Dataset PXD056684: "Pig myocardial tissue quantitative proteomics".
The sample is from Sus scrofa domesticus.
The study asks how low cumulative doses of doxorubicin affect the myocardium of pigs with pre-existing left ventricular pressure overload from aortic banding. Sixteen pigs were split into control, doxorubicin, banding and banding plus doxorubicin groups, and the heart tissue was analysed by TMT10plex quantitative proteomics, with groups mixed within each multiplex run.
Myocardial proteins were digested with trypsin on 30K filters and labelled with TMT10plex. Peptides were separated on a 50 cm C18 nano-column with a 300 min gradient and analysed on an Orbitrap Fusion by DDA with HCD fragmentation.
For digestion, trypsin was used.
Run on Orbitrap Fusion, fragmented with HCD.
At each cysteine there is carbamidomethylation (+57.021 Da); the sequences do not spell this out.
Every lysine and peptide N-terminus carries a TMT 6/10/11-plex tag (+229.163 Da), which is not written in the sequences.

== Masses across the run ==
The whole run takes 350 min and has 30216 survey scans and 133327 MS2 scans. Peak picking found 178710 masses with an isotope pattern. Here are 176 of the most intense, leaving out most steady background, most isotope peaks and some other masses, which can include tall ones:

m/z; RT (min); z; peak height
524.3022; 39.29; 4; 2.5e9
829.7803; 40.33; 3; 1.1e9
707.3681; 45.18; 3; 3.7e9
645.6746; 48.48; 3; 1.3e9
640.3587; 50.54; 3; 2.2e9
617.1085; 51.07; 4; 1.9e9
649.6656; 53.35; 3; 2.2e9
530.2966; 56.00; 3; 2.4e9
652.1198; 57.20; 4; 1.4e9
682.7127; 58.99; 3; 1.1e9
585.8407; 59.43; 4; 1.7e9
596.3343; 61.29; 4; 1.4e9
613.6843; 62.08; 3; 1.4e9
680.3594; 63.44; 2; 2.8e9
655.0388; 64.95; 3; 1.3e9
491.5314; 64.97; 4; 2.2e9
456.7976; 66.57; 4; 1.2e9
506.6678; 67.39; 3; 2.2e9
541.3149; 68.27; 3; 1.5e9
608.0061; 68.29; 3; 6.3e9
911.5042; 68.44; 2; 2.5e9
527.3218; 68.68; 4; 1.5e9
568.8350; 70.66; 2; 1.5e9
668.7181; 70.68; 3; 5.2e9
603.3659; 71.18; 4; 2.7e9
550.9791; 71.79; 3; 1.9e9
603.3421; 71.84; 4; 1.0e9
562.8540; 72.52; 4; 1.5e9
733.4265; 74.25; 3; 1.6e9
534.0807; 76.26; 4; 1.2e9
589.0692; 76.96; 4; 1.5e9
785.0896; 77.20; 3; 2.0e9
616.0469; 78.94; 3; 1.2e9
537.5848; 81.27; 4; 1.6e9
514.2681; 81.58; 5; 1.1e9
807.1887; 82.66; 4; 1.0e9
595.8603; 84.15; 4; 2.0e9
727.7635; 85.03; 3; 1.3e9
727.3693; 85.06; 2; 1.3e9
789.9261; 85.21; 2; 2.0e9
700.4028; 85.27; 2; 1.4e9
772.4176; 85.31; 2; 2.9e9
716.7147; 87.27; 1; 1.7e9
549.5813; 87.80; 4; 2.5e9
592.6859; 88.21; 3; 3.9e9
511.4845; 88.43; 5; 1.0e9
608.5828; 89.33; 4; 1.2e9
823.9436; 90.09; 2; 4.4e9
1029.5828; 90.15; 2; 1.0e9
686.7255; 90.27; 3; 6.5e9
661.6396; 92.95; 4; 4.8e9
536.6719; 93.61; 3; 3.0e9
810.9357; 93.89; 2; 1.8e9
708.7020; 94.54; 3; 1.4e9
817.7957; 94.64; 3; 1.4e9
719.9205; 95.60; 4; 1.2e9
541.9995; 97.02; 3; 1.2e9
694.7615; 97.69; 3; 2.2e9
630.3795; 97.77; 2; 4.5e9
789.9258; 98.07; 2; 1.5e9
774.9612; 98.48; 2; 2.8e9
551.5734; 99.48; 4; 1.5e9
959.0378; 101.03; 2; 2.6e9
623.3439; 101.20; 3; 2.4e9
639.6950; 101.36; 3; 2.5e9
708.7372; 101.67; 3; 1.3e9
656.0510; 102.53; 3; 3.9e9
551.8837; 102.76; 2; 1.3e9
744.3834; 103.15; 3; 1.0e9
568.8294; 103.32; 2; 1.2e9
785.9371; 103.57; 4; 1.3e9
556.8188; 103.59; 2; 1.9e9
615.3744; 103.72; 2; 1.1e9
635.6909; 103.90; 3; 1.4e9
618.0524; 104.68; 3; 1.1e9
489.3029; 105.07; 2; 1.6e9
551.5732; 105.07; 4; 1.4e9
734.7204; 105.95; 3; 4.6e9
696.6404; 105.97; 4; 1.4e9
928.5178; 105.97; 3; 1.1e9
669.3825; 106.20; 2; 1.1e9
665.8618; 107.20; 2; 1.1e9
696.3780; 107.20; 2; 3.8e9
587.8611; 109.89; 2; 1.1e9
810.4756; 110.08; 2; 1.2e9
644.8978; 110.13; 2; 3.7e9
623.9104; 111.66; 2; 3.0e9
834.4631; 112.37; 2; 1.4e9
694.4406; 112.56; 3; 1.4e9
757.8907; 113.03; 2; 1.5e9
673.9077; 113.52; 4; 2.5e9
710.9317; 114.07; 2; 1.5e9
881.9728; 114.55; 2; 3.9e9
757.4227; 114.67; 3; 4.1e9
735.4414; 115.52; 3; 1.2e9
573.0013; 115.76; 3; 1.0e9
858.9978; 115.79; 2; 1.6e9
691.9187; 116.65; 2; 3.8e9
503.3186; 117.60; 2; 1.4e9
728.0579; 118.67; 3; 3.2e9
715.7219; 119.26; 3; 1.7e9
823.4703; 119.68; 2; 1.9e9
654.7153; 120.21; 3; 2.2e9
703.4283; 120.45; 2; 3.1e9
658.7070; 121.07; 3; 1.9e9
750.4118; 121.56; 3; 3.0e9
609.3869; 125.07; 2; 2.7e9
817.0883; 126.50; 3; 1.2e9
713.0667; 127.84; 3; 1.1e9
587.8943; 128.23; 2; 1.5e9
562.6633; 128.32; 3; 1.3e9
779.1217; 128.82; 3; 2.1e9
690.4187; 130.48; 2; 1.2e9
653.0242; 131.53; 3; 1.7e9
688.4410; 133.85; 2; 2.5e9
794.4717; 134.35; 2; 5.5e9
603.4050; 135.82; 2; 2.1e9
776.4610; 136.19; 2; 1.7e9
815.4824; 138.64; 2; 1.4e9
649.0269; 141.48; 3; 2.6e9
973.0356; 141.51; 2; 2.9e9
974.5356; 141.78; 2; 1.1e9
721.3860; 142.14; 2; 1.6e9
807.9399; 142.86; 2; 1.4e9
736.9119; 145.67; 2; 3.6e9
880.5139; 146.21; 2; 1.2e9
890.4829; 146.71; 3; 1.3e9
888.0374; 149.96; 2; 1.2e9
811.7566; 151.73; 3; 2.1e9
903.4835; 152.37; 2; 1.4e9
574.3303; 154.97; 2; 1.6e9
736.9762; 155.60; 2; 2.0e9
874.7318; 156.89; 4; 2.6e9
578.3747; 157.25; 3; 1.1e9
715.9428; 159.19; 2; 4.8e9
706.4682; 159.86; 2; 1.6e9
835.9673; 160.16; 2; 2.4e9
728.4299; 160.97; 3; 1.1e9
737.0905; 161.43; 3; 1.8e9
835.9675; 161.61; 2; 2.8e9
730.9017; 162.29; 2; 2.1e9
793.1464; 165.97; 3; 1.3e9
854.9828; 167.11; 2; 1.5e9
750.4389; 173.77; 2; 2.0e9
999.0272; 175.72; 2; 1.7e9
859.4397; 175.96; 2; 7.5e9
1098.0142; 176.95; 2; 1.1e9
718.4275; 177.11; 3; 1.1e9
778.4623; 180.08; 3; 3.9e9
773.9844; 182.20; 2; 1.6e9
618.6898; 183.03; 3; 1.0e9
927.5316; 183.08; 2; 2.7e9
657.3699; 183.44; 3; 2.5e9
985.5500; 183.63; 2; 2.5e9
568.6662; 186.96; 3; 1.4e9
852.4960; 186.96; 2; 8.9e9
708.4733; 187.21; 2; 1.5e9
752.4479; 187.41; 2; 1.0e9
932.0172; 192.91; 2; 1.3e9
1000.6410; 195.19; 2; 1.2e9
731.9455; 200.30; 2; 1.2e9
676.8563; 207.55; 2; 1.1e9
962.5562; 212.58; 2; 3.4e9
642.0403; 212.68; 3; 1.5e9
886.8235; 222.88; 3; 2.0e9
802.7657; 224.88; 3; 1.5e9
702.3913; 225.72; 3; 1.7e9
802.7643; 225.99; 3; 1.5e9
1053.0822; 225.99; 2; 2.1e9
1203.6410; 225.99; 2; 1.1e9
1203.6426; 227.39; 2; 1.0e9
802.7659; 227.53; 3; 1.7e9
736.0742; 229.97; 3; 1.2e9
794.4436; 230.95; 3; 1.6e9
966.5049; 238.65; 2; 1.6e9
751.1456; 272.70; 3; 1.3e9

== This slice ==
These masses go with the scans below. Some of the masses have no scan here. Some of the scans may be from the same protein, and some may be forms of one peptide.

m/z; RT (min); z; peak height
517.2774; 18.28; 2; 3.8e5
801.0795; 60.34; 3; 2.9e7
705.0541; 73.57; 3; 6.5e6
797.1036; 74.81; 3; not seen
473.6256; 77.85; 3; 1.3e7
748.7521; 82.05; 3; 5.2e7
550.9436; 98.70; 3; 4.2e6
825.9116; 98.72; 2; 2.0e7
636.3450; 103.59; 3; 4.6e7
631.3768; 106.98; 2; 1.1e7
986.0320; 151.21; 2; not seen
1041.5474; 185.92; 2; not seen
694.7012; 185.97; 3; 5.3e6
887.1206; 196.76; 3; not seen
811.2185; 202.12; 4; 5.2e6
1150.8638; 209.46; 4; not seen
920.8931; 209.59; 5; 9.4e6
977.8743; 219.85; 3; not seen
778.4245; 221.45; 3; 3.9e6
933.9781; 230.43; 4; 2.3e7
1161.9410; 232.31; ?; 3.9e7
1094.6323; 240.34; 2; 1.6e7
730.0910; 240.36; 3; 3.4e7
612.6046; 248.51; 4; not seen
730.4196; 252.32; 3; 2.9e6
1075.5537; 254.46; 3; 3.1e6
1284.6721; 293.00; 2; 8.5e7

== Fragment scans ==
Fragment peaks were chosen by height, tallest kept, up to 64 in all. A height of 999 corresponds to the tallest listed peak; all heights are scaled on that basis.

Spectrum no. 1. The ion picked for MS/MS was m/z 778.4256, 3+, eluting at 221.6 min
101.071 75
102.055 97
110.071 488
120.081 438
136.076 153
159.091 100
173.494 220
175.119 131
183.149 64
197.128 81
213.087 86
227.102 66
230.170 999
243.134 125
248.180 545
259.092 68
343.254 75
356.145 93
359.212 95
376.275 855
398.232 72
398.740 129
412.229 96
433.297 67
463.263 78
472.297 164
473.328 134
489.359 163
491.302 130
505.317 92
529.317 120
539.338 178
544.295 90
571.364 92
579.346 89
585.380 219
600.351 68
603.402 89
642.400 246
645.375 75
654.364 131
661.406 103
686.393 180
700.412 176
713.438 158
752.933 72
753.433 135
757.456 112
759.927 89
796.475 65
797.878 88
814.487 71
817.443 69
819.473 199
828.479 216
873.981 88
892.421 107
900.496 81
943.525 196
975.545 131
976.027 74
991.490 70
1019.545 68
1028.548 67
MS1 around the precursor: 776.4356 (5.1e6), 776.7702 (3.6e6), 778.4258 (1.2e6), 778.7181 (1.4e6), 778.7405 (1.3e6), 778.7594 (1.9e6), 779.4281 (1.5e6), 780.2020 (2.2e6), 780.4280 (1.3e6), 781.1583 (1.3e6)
Explained peaks:
m/z 230.170: whole tag
m/z 376.275: y1+
m/z 110.071: imm H
m/z 120.081: imm F
m/z 642.400: b4+
m/z 828.479: b5+
m/z 539.338: y2+
m/z 472.297: b2+
m/z 136.076: imm Y
m/z 753.433: y4+
m/z 654.364: y3+
m/z 975.545: b6+
m/z 529.317: b3+
m/z 159.091: imm W
m/z 102.055: imm E
m/z 359.212: b1+
m/z 356.145: int(PEE)
Shortlist: {"EIGLWFHPEELVDYK": "confident, 99%"}

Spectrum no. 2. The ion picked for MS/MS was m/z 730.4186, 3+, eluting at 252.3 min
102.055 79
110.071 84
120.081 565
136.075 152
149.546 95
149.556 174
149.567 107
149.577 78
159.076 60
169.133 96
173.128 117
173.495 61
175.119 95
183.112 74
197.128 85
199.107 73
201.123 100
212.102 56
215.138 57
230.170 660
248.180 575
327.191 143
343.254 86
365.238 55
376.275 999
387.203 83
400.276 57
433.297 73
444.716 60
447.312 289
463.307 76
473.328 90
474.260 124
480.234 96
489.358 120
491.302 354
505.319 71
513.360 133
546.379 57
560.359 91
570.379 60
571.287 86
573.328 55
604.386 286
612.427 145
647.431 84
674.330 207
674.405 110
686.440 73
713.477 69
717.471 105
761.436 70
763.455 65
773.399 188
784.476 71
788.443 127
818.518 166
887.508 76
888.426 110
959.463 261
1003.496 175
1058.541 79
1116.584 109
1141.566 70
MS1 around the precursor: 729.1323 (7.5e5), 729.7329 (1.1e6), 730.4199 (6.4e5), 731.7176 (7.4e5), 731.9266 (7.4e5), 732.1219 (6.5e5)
Explained peaks:
m/z 376.275: y1+
m/z 230.170: whole tag
m/z 491.302: y2+
m/z 604.386: y3+
m/z 959.463: b7+
m/z 674.330: b4+
m/z 773.399: b5+
m/z 818.518: y5+
m/z 888.426: b6+
m/z 717.471: y4+
m/z 1058.541: b8+
m/z 1141.566: b9-H2O+
Shortlist: {"DNSQVN[Deamidated]AVTVLTLLDK": "confident, 99%"}

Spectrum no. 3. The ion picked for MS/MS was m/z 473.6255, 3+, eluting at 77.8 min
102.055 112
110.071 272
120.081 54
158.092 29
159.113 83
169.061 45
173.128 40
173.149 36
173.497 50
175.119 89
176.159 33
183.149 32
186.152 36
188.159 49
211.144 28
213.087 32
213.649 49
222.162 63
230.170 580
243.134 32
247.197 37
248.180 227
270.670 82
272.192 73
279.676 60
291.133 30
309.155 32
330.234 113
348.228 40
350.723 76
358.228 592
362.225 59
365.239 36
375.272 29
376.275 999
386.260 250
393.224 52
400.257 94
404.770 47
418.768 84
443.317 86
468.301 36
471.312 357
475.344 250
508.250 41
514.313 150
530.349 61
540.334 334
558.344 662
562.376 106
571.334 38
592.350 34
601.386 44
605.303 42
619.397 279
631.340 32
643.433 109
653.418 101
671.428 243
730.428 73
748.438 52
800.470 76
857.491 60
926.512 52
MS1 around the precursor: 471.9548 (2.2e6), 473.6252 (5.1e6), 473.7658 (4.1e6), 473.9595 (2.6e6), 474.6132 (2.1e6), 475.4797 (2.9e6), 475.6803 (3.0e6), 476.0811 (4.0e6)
Explained peaks:
m/z 376.275: y1+
m/z 558.344: b3+
m/z 358.228: b1+
m/z 230.170: whole tag
m/z 471.312: b2+
m/z 540.334: b3-H2O+
m/z 619.397: y4+
m/z 475.344: y2+
m/z 671.428: b4+
m/z 330.234: a1+
m/z 102.055: imm E
m/z 643.433: a4+
m/z 562.376: y3+
m/z 653.418: b4-H2O+
m/z 443.317: a2+
m/z 800.470: b5+
m/z 730.428: y5-H2O+
m/z 530.349: a3+
m/z 857.491: b6+
m/z 748.438: y5+
m/z 926.512: b7-H2O+
m/z 601.386: y4-H2O+
m/z 243.134: int(LE)
Shortlist: {"QISLEGSVK": "confident, 99%"}

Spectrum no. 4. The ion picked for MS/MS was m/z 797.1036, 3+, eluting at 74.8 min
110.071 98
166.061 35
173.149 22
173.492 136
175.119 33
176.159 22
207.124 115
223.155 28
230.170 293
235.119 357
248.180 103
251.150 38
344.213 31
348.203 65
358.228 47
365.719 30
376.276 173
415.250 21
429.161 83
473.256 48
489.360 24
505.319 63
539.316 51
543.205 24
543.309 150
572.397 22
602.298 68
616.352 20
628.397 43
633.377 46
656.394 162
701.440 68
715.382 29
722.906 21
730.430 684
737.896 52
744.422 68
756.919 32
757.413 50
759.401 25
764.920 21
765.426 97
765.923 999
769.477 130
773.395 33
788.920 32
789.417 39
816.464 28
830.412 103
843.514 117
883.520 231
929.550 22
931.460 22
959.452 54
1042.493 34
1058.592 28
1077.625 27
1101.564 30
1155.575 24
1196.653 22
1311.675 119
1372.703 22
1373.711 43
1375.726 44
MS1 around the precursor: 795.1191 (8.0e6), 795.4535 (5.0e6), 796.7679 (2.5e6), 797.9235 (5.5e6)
Explained peaks:
m/z 730.430: y4+
m/z 230.170: whole tag
m/z 883.520: b6+
m/z 376.276: y1+
m/z 656.394: b4+
m/z 543.309: b3+
m/z 769.477: b5+
m/z 1311.675: b10+
m/z 843.514: y5+
m/z 110.071: imm H
m/z 429.161: int(PSED)
m/z 348.203: int(PHL)
m/z 505.319: y2+
m/z 539.316: y7++
m/z 358.228: b1+
m/z 633.377: y3+
m/z 628.397: a4+
m/z 773.395: b12++
m/z 365.719: y4++
m/z 1077.625: y7+
m/z 1196.653: b9+
m/z 415.250: b2+
m/z 616.352: y3-NH3+
Shortlist: {"QGQIINPSEDPHLPQEK picked at isotope +1": "confident, 99%"}

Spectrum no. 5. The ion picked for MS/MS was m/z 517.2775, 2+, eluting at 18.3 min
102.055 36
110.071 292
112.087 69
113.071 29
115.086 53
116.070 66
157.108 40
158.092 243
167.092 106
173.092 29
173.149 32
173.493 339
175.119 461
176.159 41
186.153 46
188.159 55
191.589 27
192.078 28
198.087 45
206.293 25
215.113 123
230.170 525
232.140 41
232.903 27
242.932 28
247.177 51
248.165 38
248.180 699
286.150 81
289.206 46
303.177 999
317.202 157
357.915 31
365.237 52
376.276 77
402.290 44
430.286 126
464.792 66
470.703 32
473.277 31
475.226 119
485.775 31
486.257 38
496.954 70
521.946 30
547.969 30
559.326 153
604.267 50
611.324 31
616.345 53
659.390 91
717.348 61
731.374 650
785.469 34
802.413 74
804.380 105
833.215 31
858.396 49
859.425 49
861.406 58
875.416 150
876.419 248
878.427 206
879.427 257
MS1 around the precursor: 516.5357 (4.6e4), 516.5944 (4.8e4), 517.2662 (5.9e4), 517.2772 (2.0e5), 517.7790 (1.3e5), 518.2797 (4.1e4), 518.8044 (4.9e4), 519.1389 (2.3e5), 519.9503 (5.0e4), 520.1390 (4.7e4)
Explained peaks:
m/z 303.177: y3+
m/z 731.374: b5+
m/z 230.170: whole tag
m/z 175.119: y1+
m/z 158.092: y1-NH3+
m/z 317.202: b1+
m/z 559.326: b3+
m/z 430.286: b2+
m/z 215.113: y2-NH3+
m/z 475.226: y5+
m/z 286.150: y3-NH3+
m/z 802.413: b6+
m/z 112.087: imm R-NH3
m/z 717.348: y7+
m/z 616.345: b4+
m/z 604.267: y6+
m/z 859.425: b7+
m/z 289.206: a1+
m/z 402.290: a2+
m/z 232.140: y2+
m/z 157.108: y1-H2O+
m/z 102.055: imm E
Shortlist: {"SLEGDAGR": "confident, 99%"}

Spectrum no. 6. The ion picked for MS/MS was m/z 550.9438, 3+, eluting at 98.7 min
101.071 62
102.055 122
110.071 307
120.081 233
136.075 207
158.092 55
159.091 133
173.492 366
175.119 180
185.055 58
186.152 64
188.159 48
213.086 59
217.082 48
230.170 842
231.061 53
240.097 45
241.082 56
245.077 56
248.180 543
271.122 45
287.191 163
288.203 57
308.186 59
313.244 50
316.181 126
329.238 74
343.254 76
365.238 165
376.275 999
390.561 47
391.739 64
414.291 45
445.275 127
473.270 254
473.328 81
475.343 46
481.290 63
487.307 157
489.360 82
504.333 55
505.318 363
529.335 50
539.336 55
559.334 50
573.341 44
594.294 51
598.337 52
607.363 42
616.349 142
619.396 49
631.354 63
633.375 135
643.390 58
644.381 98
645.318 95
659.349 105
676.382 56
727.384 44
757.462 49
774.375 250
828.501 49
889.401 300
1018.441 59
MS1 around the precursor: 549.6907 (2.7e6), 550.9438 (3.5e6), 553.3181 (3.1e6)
Explained peaks:
m/z 376.275: y1+
m/z 230.170: whole tag
m/z 505.318: y2+
m/z 889.401: b5+
m/z 473.270: b2+
m/z 774.375: b4+
m/z 287.191: b1+
m/z 487.307: y2-H2O+
m/z 616.349: y3-NH3+
m/z 633.375: y3+
m/z 159.091: imm W
m/z 445.275: a2+
m/z 102.055: imm E
m/z 659.349: b3+
m/z 631.354: a3+
m/z 101.071: imm Q
m/z 1018.441: b6+
m/z 308.186: y3-H2O++
Shortlist: {"GWWDDEQEK": "confident, 99%"}

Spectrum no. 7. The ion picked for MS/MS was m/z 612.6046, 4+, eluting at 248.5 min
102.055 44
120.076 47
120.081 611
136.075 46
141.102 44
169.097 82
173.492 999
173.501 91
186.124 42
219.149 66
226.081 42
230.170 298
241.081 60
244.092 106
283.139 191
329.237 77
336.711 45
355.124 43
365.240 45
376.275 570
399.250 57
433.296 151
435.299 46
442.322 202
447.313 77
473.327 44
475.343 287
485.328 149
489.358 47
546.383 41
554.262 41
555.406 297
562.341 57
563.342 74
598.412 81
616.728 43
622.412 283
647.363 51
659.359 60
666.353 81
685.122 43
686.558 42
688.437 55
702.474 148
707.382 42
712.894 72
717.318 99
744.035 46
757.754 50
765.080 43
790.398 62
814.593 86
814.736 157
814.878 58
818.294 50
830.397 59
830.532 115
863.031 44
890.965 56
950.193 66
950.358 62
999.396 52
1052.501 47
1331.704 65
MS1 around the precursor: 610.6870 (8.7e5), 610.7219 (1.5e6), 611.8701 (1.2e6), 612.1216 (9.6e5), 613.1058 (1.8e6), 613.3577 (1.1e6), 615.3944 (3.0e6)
Explained peaks:
m/z 120.081: imm F
m/z 376.275: y1+
m/z 230.170: whole tag
m/z 555.406: b3+
m/z 475.343: y2+
m/z 622.412: y3+
m/z 442.322: b2+
m/z 283.139: int(PAN)
m/z 702.474: b4+
m/z 830.532: b5+
m/z 329.237: b1+
m/z 1331.704: b9+
m/z 102.055: imm E
Shortlist: {"VLIFQEENEIPANVFVK": "confident, 99%"}

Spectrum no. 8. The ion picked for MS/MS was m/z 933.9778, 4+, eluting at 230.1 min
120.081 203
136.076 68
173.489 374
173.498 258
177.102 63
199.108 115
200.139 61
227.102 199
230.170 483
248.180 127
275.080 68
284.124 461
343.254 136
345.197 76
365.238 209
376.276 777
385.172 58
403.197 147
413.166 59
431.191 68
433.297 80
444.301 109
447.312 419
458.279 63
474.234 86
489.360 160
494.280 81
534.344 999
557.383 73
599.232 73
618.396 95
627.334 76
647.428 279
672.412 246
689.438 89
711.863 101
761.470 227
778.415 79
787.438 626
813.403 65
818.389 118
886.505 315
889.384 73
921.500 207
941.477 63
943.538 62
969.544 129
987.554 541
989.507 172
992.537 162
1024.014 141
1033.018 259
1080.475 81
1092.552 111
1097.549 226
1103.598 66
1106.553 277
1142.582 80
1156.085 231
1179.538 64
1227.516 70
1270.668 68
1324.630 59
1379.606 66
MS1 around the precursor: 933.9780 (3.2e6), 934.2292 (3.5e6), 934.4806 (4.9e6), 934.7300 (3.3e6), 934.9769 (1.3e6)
Explained peaks: no assignments
Shortlist: unknown

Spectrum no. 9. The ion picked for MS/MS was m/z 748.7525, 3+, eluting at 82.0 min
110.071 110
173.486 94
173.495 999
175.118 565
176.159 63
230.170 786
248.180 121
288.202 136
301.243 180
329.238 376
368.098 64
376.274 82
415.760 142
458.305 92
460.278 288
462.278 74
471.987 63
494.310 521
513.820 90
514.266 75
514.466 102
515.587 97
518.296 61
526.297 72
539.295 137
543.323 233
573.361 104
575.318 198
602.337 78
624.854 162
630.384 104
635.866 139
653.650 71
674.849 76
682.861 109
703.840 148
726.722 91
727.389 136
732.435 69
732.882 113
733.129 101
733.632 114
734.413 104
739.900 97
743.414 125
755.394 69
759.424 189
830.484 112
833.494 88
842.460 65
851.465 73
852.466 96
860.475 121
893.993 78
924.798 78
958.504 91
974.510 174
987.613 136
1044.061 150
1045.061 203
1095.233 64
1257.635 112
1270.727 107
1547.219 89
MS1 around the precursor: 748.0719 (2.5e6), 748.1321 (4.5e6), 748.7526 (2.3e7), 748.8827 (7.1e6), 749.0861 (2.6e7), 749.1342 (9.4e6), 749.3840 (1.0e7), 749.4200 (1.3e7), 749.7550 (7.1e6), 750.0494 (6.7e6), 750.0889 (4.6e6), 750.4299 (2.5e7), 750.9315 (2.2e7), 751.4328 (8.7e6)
Explained peaks:
m/z 230.170: whole tag
m/z 175.118: y1+
m/z 494.310: y7++
m/z 329.238: b1+
m/z 460.278: b2+
m/z 543.323: y5+
m/z 759.424: b5+
m/z 301.243: a1+
m/z 974.510: b7+
m/z 635.866: y10++
m/z 288.202: y2+
m/z 987.613: y7+
m/z 743.414: y12++
m/z 860.475: b6+
m/z 1257.635: b10+
m/z 1270.727: y10+
m/z 734.413: y12-H2O++
m/z 573.361: b3+
m/z 630.384: b4+
m/z 958.504: y16++
m/z 851.465: b12++
m/z 526.297: y5-NH3+
m/z 842.460: b6-H2O+
Shortlist: {"VMLGETNPADSKPGTIR": "confident, 99%"}

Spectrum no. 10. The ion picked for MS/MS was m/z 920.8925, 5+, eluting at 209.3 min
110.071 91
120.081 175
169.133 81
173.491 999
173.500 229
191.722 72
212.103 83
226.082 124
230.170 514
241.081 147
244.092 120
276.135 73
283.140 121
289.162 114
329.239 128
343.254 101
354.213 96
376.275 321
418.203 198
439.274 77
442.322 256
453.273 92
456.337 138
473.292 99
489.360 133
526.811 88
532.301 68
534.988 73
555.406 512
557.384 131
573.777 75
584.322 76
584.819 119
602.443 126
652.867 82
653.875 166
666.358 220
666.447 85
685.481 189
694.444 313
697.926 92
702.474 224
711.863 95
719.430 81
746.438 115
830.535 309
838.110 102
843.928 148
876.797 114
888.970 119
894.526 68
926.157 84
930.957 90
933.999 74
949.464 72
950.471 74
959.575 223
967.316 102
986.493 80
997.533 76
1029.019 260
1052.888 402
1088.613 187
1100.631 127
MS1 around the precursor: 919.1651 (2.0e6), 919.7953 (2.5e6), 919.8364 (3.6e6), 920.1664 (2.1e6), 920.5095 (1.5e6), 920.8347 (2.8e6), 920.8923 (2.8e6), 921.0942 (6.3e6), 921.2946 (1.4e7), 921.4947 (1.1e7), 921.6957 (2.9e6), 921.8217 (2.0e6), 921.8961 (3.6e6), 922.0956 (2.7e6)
Compared with scan 7, this peptide measures about 2153.04 Da heavier. Recurring here: that scan's b1+, b2+, b3+, b4+ and b5+.
Explained peaks:
m/z 230.170: whole tag
m/z 555.406: b3+
m/z 1052.888: y25+++
m/z 830.535: b5+
m/z 1029.019: y17++
m/z 442.322: b2+
m/z 702.474: b4+
m/z 959.575: b6+
m/z 418.203: y3+
m/z 1088.613: b7+
m/z 120.081: imm F
m/z 843.928: y13++
m/z 329.239: b1+
m/z 283.140: int(PAN)
m/z 876.797: y20+++
m/z 289.162: y2+
m/z 930.957: y15++
m/z 719.430: int(FVKD)
Shortlist: {"VLIFQEENEIPANVFVKDPVSSPAEGKEELADENR": "fairly confident, 90%"}

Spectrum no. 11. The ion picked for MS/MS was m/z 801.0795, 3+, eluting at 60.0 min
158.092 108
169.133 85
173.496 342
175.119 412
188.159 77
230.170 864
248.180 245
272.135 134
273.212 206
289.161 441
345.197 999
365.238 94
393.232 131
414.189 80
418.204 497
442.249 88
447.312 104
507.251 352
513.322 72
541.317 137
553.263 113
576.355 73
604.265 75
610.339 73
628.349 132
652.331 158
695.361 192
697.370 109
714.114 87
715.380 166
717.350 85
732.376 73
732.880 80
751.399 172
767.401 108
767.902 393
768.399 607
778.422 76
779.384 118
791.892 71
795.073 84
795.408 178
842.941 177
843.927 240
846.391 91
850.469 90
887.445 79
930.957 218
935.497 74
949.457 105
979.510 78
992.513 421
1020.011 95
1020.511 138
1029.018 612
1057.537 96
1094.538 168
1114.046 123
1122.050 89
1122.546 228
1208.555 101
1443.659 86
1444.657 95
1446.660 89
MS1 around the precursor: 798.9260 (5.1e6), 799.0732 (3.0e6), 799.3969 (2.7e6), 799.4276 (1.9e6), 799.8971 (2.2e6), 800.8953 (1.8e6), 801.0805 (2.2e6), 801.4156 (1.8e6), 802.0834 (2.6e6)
Compared with scan 10, this peptide measures about 2199.21 Da lighter. Shared peaks include that scan's y2+, y3+, y13++, y15++ and y17++.
Explained peaks:
m/z 345.197: b1+
m/z 230.170: whole tag
m/z 1029.018: y17++
m/z 418.204: y3+
m/z 289.161: y2+
m/z 992.513: b15++
m/z 175.119: y1+
m/z 843.927: y13++
m/z 930.957: y15++
m/z 695.361: y10++
m/z 795.408: y12++
m/z 842.941: b12++
m/z 715.380: b5+
m/z 1020.511: y17-NH3++
m/z 541.317: b3+
m/z 272.135: y2-NH3+
m/z 628.349: b4+
m/z 697.370: b5-H2O+
m/z 158.092: y1-NH3+
m/z 1020.011: y17-H2O++
m/z 846.391: y7+
m/z 442.249: b2+
m/z 717.350: y6+
m/z 795.073: prec-H2O+++
m/z 887.445: y14++
m/z 778.422: b11++
m/z 604.265: y5+
m/z 610.339: b4-H2O+
m/z 513.322: a3+
Shortlist: {"DPVSSPAEGKEELADENR": "confident, 99%"}

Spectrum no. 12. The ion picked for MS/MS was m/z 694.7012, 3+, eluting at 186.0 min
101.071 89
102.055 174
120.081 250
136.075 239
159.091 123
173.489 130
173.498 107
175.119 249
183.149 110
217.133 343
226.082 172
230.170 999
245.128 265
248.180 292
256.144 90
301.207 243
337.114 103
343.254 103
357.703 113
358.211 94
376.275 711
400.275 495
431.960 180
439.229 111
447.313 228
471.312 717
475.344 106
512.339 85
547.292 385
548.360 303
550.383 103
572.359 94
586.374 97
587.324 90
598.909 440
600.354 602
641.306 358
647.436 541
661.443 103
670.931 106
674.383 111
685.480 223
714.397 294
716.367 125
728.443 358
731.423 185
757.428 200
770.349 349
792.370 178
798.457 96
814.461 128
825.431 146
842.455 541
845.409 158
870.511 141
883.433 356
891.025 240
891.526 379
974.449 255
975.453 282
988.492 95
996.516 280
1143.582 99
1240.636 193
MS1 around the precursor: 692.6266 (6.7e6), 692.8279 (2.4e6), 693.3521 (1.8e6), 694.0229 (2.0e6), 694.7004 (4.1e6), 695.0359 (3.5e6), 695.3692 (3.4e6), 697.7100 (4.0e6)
Explained peaks:
m/z 230.170: whole tag
m/z 471.312: b3+
m/z 600.354: b4+
m/z 842.455: b6+
m/z 400.275: b2+
m/z 641.306: y5+
m/z 883.433: y7+
m/z 770.349: y6+
m/z 714.397: b5+
m/z 996.516: y8+
m/z 120.081: imm F
m/z 175.119: y1+
m/z 301.207: b1+
m/z 136.075: imm Y
m/z 1240.636: y10+
m/z 102.055: imm E
m/z 825.431: b6-NH3+
m/z 814.461: a6+
m/z 439.229: y3+
m/z 1143.582: y9+
m/z 358.211: int(PFL)
m/z 572.359: a4+
m/z 101.071: imm Q
Shortlist: {"AVAENQPFLIEAMTYR": "confident, 99%"}
Probable second peptide in the scan: LEDEEEMNAELTAK [z=3] - y1+ 376.275, y2+ 447.313, y3+ 548.360, b3+ 587.324, y4+ 661.443, b4+ 716.367, b5+ 845.409, b6+ 974.449

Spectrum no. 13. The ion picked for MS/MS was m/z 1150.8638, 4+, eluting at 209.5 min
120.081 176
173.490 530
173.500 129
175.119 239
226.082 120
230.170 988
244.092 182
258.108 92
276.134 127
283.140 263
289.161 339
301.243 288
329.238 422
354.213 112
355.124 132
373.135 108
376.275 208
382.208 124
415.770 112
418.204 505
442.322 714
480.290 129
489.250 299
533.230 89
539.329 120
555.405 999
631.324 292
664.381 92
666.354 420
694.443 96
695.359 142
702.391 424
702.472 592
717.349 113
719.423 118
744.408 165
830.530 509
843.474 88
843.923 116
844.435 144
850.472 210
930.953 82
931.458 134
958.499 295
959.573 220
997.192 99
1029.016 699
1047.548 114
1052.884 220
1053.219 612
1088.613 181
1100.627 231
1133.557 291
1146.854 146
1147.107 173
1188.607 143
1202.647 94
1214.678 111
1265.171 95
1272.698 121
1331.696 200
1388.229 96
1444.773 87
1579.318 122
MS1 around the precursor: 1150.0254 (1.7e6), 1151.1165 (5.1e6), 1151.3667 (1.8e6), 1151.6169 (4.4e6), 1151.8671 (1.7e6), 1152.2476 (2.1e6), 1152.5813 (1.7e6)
The same neutral mass as scan 10, at another charge and at about the same time. Recurring here: scan 10's b6+, b7+, y2+, y3+, y13++, y15++, y17++ and y25+++.
Explained peaks:
m/z 555.405: b3+
m/z 230.170: whole tag
m/z 442.322: b2+
m/z 1029.016: y17++
m/z 1053.219: y25+++ 13C
m/z 702.472: b4+
m/z 830.530: b5+
m/z 418.204: y3+
m/z 329.238: b1+
m/z 289.161: y2+
m/z 301.243: a1+
m/z 283.140: int(PAN)
m/z 175.119: y1+
m/z 1052.884: y25+++
m/z 959.573: b6+
m/z 1331.696: b9+
m/z 244.092: int(EN)
m/z 1088.613: b7+
m/z 120.081: imm F
m/z 695.359: y10++
m/z 931.458: y15++ 13C
m/z 355.124: int(EEN-H2O)
m/z 276.134: int(FQ)
m/z 382.208: int(PANV)
m/z 1272.698: b18++
m/z 226.082: int(EN-H2O)
m/z 719.423: int(FVKD)
m/z 843.923: y13++
m/z 717.349: y6+
m/z 373.135: int(EEN)
m/z 1388.229: y21++
m/z 1265.171: y19++
m/z 1202.647: b8+
m/z 258.108: int(QE)
m/z 533.230: y4+
m/z 1444.773: b10+
m/z 930.953: y15++
Shortlist: {"VLIFQEENEIPANVFVKDPVSSPAEGKEELADENR": "confident, 99%"}

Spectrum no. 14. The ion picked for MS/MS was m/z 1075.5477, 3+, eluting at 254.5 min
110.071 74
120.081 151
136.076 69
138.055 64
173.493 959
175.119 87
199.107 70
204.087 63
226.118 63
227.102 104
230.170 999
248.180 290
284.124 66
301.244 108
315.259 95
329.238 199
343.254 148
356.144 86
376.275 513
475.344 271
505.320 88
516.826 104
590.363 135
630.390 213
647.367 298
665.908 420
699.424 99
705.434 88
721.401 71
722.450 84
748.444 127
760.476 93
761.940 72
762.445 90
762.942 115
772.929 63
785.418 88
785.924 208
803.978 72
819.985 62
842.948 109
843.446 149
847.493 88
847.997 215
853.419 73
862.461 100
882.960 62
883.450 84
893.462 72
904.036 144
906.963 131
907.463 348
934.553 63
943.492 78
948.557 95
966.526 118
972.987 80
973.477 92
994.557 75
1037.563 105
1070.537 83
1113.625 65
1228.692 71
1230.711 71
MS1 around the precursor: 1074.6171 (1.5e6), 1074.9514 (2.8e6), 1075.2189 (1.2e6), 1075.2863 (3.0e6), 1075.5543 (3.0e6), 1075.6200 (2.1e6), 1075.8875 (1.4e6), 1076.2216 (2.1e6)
Explained peaks: no assignments
Shortlist: no reliable match

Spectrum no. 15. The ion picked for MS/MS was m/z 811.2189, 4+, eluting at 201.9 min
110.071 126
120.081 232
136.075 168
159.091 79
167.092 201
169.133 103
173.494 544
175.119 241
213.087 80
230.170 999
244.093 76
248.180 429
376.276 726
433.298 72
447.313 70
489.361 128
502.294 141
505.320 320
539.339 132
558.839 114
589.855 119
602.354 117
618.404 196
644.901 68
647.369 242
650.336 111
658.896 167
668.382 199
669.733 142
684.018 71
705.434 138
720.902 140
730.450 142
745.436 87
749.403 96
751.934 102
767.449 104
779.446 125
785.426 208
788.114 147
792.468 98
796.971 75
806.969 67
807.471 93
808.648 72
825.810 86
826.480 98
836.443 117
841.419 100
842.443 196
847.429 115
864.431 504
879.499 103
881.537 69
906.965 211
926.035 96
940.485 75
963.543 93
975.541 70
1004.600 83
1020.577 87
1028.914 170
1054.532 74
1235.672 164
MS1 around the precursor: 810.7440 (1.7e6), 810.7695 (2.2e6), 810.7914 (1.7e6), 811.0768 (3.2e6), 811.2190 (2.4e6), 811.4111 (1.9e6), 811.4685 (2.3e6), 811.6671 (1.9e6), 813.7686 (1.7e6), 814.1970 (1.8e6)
Explained peaks:
m/z 230.170: whole tag
m/z 376.276: y1+
m/z 120.081: imm F
m/z 668.382: y3+
m/z 136.075: imm Y
m/z 658.896: b8++
m/z 1235.672: y8+
m/z 788.114: b14+++
m/z 669.733: b11+++
m/z 502.294: b5++
m/z 539.339: y2+
m/z 602.354: b7++
m/z 558.839: b6++
m/z 767.449: y4+
m/z 751.934: b9++
m/z 963.543: y11++
m/z 825.810: b15+++
m/z 159.091: imm W
m/z 796.971: y9++
m/z 806.969: prec-NH3++++
Shortlist: {"SAEKEISLWFKPEELVEYK": "confident, 99%"}

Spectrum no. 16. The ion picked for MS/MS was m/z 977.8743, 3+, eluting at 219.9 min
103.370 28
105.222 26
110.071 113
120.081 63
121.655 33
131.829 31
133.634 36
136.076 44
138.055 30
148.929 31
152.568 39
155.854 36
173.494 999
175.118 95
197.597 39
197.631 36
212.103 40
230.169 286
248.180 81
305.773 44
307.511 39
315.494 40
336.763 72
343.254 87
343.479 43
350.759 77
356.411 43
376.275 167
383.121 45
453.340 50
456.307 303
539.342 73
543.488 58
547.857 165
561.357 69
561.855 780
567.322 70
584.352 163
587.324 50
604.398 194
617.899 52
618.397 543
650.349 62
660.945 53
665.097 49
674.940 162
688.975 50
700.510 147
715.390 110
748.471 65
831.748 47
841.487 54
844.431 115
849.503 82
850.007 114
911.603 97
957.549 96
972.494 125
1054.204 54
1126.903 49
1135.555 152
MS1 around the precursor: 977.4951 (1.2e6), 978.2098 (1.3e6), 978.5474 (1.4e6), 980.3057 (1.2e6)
Explained peaks:
m/z 561.855: b6++
m/z 618.397: b7++
m/z 456.307: b4++
m/z 230.169: whole tag
m/z 584.352: y5+
m/z 674.940: b8++
m/z 1135.555: y9+
m/z 700.510: b2+
m/z 972.494: y8+
m/z 844.431: y7+
m/z 850.007: b11++ 13C
m/z 715.390: y6+
m/z 911.603: b4+
m/z 175.118: y1+
m/z 343.254: b1+
m/z 849.503: b11++
m/z 350.759: b2++
m/z 567.322: y5-NH3+
m/z 748.471: b9++
m/z 120.081: imm F
m/z 136.076: imm Y
m/z 212.103: int(PN)
Shortlist: {"LKPNPNLLFSDVYQEMPAQLR": "confident, 99%"}

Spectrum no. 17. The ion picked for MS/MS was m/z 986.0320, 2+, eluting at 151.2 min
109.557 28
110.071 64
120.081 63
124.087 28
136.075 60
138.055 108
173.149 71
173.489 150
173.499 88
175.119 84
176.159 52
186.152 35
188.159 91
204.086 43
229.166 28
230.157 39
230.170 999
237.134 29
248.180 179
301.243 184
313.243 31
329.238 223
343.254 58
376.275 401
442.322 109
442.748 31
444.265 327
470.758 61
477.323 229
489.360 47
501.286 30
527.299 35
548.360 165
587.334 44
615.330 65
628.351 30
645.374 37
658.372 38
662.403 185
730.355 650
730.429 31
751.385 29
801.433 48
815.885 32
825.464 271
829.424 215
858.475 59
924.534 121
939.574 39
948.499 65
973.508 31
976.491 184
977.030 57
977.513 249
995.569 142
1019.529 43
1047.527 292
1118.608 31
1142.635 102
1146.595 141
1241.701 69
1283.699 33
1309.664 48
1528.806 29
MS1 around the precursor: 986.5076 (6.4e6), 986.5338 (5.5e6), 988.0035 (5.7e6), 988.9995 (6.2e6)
Explained peaks:
m/z 230.170: whole tag
m/z 730.355: b5+
m/z 376.275: y1+
m/z 444.265: b2+
m/z 1047.527: b8+
m/z 825.464: y5+
m/z 977.513: prec-NH3++
m/z 477.323: y2+
m/z 329.238: b1+
m/z 829.424: b6+
m/z 662.403: y4+
m/z 301.243: a1+
m/z 976.491: b7+
m/z 548.360: y3+
m/z 995.569: y7+
m/z 1146.595: b9+
m/z 924.534: y6+
m/z 1142.635: y8+
m/z 1241.701: y9+
m/z 615.330: b4+
m/z 948.499: a7+
m/z 120.081: imm F
m/z 136.075: imm Y
m/z 977.030: prec-H2O++
m/z 801.433: a6+
m/z 1309.664: b10+
m/z 587.334: a4+
m/z 1019.529: a8+
m/z 645.374: y4-NH3+
m/z 1118.608: a9+
m/z 501.286: b3+
Shortlist: {"VDGNDVFAVYNATK": "confident, 99%"}

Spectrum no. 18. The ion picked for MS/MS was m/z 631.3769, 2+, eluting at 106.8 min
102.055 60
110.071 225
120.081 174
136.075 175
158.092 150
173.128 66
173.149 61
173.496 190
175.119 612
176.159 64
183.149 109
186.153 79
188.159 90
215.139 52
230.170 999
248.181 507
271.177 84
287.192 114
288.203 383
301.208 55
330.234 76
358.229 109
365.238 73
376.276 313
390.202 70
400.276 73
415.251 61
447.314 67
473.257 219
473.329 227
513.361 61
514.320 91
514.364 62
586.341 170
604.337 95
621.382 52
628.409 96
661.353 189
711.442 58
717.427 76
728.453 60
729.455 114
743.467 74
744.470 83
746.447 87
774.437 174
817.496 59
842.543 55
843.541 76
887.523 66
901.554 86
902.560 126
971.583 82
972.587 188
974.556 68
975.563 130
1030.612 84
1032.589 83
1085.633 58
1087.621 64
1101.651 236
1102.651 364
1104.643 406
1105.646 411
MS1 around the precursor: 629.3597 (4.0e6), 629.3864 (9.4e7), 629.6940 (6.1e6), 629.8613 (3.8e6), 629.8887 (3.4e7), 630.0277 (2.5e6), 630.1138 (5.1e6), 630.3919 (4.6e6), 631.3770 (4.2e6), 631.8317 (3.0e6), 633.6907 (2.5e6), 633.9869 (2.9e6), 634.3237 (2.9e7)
Explained peaks:
m/z 230.170: whole tag
m/z 175.119: y1+
m/z 288.203: y2+
m/z 661.353: b5+
m/z 136.075: imm Y
m/z 774.437: b6+
m/z 158.092: y1-NH3+
m/z 975.563: y9+
m/z 287.192: b1+
m/z 604.337: b4+
m/z 271.177: y2-NH3+
m/z 974.556: b8+
m/z 887.523: b7+
m/z 1087.621: b9+
m/z 301.208: y5++
Shortlist: {"GPGYGILSIR": "confident, 99%"}

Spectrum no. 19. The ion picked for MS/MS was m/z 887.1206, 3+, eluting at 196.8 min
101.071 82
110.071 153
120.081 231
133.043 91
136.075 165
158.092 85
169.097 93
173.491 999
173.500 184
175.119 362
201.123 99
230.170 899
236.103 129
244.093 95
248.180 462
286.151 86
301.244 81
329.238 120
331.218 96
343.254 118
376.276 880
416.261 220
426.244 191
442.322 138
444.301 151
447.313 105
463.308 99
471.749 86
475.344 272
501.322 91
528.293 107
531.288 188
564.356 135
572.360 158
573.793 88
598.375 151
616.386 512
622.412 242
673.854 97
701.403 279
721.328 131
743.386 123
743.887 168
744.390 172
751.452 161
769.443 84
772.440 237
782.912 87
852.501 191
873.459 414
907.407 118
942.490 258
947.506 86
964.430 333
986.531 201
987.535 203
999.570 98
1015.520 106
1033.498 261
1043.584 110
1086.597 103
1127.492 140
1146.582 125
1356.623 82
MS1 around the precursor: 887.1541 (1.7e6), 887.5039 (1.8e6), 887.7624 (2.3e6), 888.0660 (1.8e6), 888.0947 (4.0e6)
Explained peaks:
m/z 230.170: whole tag
m/z 376.276: y1+
m/z 701.403: b4+
m/z 475.344: y2+
m/z 622.412: y3+
m/z 772.440: b5+
m/z 120.081: imm F
m/z 987.535: a7+
m/z 852.501: y5+
m/z 751.452: y4+
m/z 572.360: b3+
m/z 444.301: b2+
m/z 1015.520: b7+
m/z 1086.597: y7+
m/z 999.570: y6+
m/z 331.218: b1+
m/z 101.071: imm Q
Shortlist: {"TIQEADQDGDSAISFTEFVK": "confident, 99%"}
Probable second peptide in the scan: LVSSPCCIVTSTYGWTANMER [z=3] - y1+ 175.119, b2+ 442.322, b4+ 616.386, y6+ 721.328, y7+ 907.407, y8+ 964.430, b7+ 1033.498, y9+ 1127.492, b8+ 1146.582

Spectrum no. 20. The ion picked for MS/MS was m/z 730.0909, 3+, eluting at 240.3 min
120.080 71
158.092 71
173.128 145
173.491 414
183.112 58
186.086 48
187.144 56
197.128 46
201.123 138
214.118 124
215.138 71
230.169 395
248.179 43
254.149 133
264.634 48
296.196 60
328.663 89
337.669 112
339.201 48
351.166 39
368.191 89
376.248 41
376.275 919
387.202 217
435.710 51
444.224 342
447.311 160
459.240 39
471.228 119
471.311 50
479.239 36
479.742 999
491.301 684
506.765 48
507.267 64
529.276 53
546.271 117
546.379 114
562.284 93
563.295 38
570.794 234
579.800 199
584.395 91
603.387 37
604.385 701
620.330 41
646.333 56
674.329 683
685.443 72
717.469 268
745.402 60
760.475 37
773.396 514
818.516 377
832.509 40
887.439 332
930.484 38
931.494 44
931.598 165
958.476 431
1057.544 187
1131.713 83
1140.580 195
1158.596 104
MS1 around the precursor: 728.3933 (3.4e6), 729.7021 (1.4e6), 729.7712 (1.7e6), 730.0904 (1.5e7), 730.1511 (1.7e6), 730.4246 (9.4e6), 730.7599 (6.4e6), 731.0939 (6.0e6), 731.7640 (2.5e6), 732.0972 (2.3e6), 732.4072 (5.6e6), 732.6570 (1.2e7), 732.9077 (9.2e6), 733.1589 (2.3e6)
Against scan 2, the neutral mass is about 0.98 Da lighter. The peaks in common include that scan's b4+, b5+, y1+, y2+, y3+, y4+ and y5+. Shifted by that mass: scan 2's b6+ to 887.439, b7+ to 958.476, b8+ to 1057.544.
Explained peaks:
m/z 376.275: y1+
m/z 604.385: y3+
m/z 491.301: y2+
m/z 674.329: b4+
m/z 773.396: b5+
m/z 958.476: b7+
m/z 230.169: whole tag
m/z 818.516: y5+
m/z 887.439: b6+
m/z 717.469: y4+
m/z 1140.580: b9-H2O+
m/z 1057.544: b8+
m/z 931.598: y6+
m/z 173.128: int(VT-CO)
m/z 201.123: int(VT)
m/z 214.118: int(VN)
m/z 546.271: b3+
m/z 1158.596: b9+
m/z 1131.713: y8+
m/z 158.092: int(NA-CO)
m/z 215.138: int(LT)
m/z 745.402: a5+
m/z 183.112: int(VT-H2O)
m/z 646.333: a4+
m/z 187.144: int(LT-CO)
m/z 186.086: int(NA)
m/z 197.128: int(LT-H2O)
m/z 931.494: a7+ 13C
m/z 459.240: b2+
m/z 930.484: a7+
Shortlist: {"DNSQVNAVTVLTLLDK": "confident, 99%"}

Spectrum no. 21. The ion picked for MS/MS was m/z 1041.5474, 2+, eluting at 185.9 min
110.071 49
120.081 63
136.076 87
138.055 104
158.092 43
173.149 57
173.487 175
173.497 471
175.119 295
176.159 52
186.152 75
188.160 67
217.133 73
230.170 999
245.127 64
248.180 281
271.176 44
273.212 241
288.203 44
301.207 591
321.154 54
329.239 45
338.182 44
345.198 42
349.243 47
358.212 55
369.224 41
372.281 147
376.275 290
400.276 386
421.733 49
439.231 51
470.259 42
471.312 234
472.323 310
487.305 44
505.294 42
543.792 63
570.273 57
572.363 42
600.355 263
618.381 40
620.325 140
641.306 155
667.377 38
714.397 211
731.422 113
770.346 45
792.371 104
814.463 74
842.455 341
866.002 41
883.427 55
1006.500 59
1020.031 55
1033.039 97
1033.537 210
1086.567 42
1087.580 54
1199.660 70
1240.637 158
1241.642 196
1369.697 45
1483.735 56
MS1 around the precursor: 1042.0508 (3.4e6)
The same neutral mass as scan 12, at another charge and at about the same time. The peaks in common include that scan's b5+, b6+, y1+, y3+, y5+, y6+, y7+ and y10+.
Explained peaks:
m/z 230.170: whole tag
m/z 301.207: b1+
m/z 400.276: b2+
m/z 842.455: b6+
m/z 175.119: y1+
m/z 600.355: b4+
m/z 273.212: a1+
m/z 471.312: b3+
m/z 714.397: b5+
m/z 1033.537: prec-NH3++ 13C
m/z 1241.642: y10+ 13C
m/z 1240.637: y10+
m/z 641.306: y5+
m/z 372.281: a2+
m/z 1033.039: prec-NH3++
m/z 136.076: imm Y
m/z 814.463: a6+
m/z 217.133: int(PF-CO)
m/z 1199.660: b9+
m/z 245.127: int(PF)
m/z 120.081: imm F
m/z 570.273: y4+
m/z 358.212: int(PFL)
m/z 883.427: y7+
m/z 321.154: y2-NH3+
m/z 439.231: y3+
m/z 770.346: y6+
m/z 338.182: y2+
m/z 158.092: y1-NH3+
m/z 1086.567: b8+
m/z 572.363: a4+
Shortlist: {"AVAENQPFLIEAMTYR": "confident, 99%"}

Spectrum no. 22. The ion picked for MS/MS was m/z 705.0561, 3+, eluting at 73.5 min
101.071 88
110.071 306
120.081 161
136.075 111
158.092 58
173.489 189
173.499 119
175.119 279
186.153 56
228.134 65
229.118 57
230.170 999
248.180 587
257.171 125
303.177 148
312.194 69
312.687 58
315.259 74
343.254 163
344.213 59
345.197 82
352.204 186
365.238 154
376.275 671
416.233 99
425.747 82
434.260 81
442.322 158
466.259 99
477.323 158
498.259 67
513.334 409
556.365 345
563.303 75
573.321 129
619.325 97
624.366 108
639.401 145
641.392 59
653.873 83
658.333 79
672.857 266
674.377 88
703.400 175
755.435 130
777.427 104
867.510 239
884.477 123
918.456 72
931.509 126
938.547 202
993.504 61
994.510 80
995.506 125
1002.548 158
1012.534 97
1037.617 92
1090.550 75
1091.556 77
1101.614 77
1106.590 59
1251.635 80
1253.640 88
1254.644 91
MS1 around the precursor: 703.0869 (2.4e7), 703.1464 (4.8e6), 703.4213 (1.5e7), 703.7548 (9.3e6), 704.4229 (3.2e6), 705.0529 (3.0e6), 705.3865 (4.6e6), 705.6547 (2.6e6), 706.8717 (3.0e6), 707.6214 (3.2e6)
Explained peaks:
m/z 230.170: whole tag
m/z 376.275: y1+
m/z 513.334: y2+
m/z 556.365: b3+
m/z 110.071: imm H
m/z 867.510: b6-CH4SO+
m/z 938.547: b7-CH4SO+
m/z 703.400: b4+
m/z 343.254: b1+
m/z 1002.548: b7+
m/z 442.322: b2+
m/z 639.401: b4-CH4SO+
m/z 755.435: y4+
m/z 931.509: b6+
m/z 257.171: y2++
m/z 995.506: y6-NH3+
m/z 884.477: y5+
m/z 624.366: y3-NH3+
m/z 1012.534: y6+
m/z 1037.617: b8-CH4SO+
m/z 101.071: imm Q
m/z 1101.614: b8+
m/z 315.259: a1+
m/z 498.259: y6-NH3++
m/z 641.392: y3+
m/z 312.687: y3-NH3++
Shortlist: {"LVNM[Oxidation]LDAVQENQHK": "confident, 99%"}

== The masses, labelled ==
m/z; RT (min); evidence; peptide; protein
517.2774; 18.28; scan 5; SLEGDAGR; Serum deprivation-response protein (A0A8D0IRC1)
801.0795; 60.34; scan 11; DPVSSPAEGKEELADENR; Serum deprivation-response protein (A0A8D0IRC1)
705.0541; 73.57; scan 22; LVNM[Oxidation]LDAVQENQHK; Serum deprivation-response protein (A0A8D0IRC1)
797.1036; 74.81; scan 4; QGQIINPSEDPHLPQEK picked at isotope +1; TMEM91
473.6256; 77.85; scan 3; QISLEGSVK; Serum deprivation-response protein (A0A8D0IRC1)
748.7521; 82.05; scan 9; VMLGETNPADSKPGTIR; NME2
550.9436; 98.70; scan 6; GWWDDEQEK; TMEM91
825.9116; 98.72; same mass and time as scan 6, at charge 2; GWWDDEQEK; TMEM91
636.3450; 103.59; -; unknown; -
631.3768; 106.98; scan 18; GPGYGILSIR; TMEM91
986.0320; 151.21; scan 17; VDGNDVFAVYNATK; TMEM91
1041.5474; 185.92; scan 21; AVAENQPFLIEAMTYR; TMEM91
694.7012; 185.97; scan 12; AVAENQPFLIEAMTYR; TMEM91
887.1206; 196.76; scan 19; TIQEADQDGDSAISFTEFVK; CHP1
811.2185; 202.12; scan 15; SAEKEISLWFKPEELVEYK; NME2
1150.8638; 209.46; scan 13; VLIFQEENEIPANVFVKDPVSSPAEGKEELADENR; Serum deprivation-response protein (A0A8D0IRC1)
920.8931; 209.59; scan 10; VLIFQEENEIPANVFVKDPVSSPAEGKEELADENR; Serum deprivation-response protein (A0A8D0IRC1)
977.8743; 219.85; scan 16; LKPNPNLLFSDVYQEMPAQLR; TMEM91
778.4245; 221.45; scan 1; EIGLWFHPEELVDYK; a variant or close relative of NME2
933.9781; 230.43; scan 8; unknown; -
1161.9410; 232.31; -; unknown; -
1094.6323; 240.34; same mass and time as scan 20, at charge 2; DNSQVNAVTVLTLLDK; Serum deprivation-response protein (A0A8D0IRC1)
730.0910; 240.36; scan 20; DNSQVNAVTVLTLLDK; Serum deprivation-response protein (A0A8D0IRC1)
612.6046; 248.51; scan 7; VLIFQEENEIPANVFVK; Serum deprivation-response protein (A0A8D0IRC1)
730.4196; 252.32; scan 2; DNSQVN[Deamidated]AVTVLTLLDK; Serum deprivation-response protein (A0A8D0IRC1)
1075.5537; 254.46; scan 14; unknown; -
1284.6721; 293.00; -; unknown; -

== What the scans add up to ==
- Scans 1, 9 and 15: 3 peptides of Nucleoside diphosphate kinase B (NME2, Q2EN76) or of its close relatives.
- Scans 2, 3, 5, 7, 10, 11, 13, 20 and 22: 7 peptides of Serum deprivation-response protein (A0A8D0IRC1). These scans cover residues 49-78, 83-91, 157-191 and 350-357 of its 424 residues.
- Scans 4, 6, 12, 16, 17, 18 and 21: 6 peptides of 2-oxoisovalerate dehydrogenase subunit alpha (TMEM91, A0A8D1LSX8). These scans cover residues 202-218, 405-428, 434-449, 489-497 and 518-538 of its 562 residues.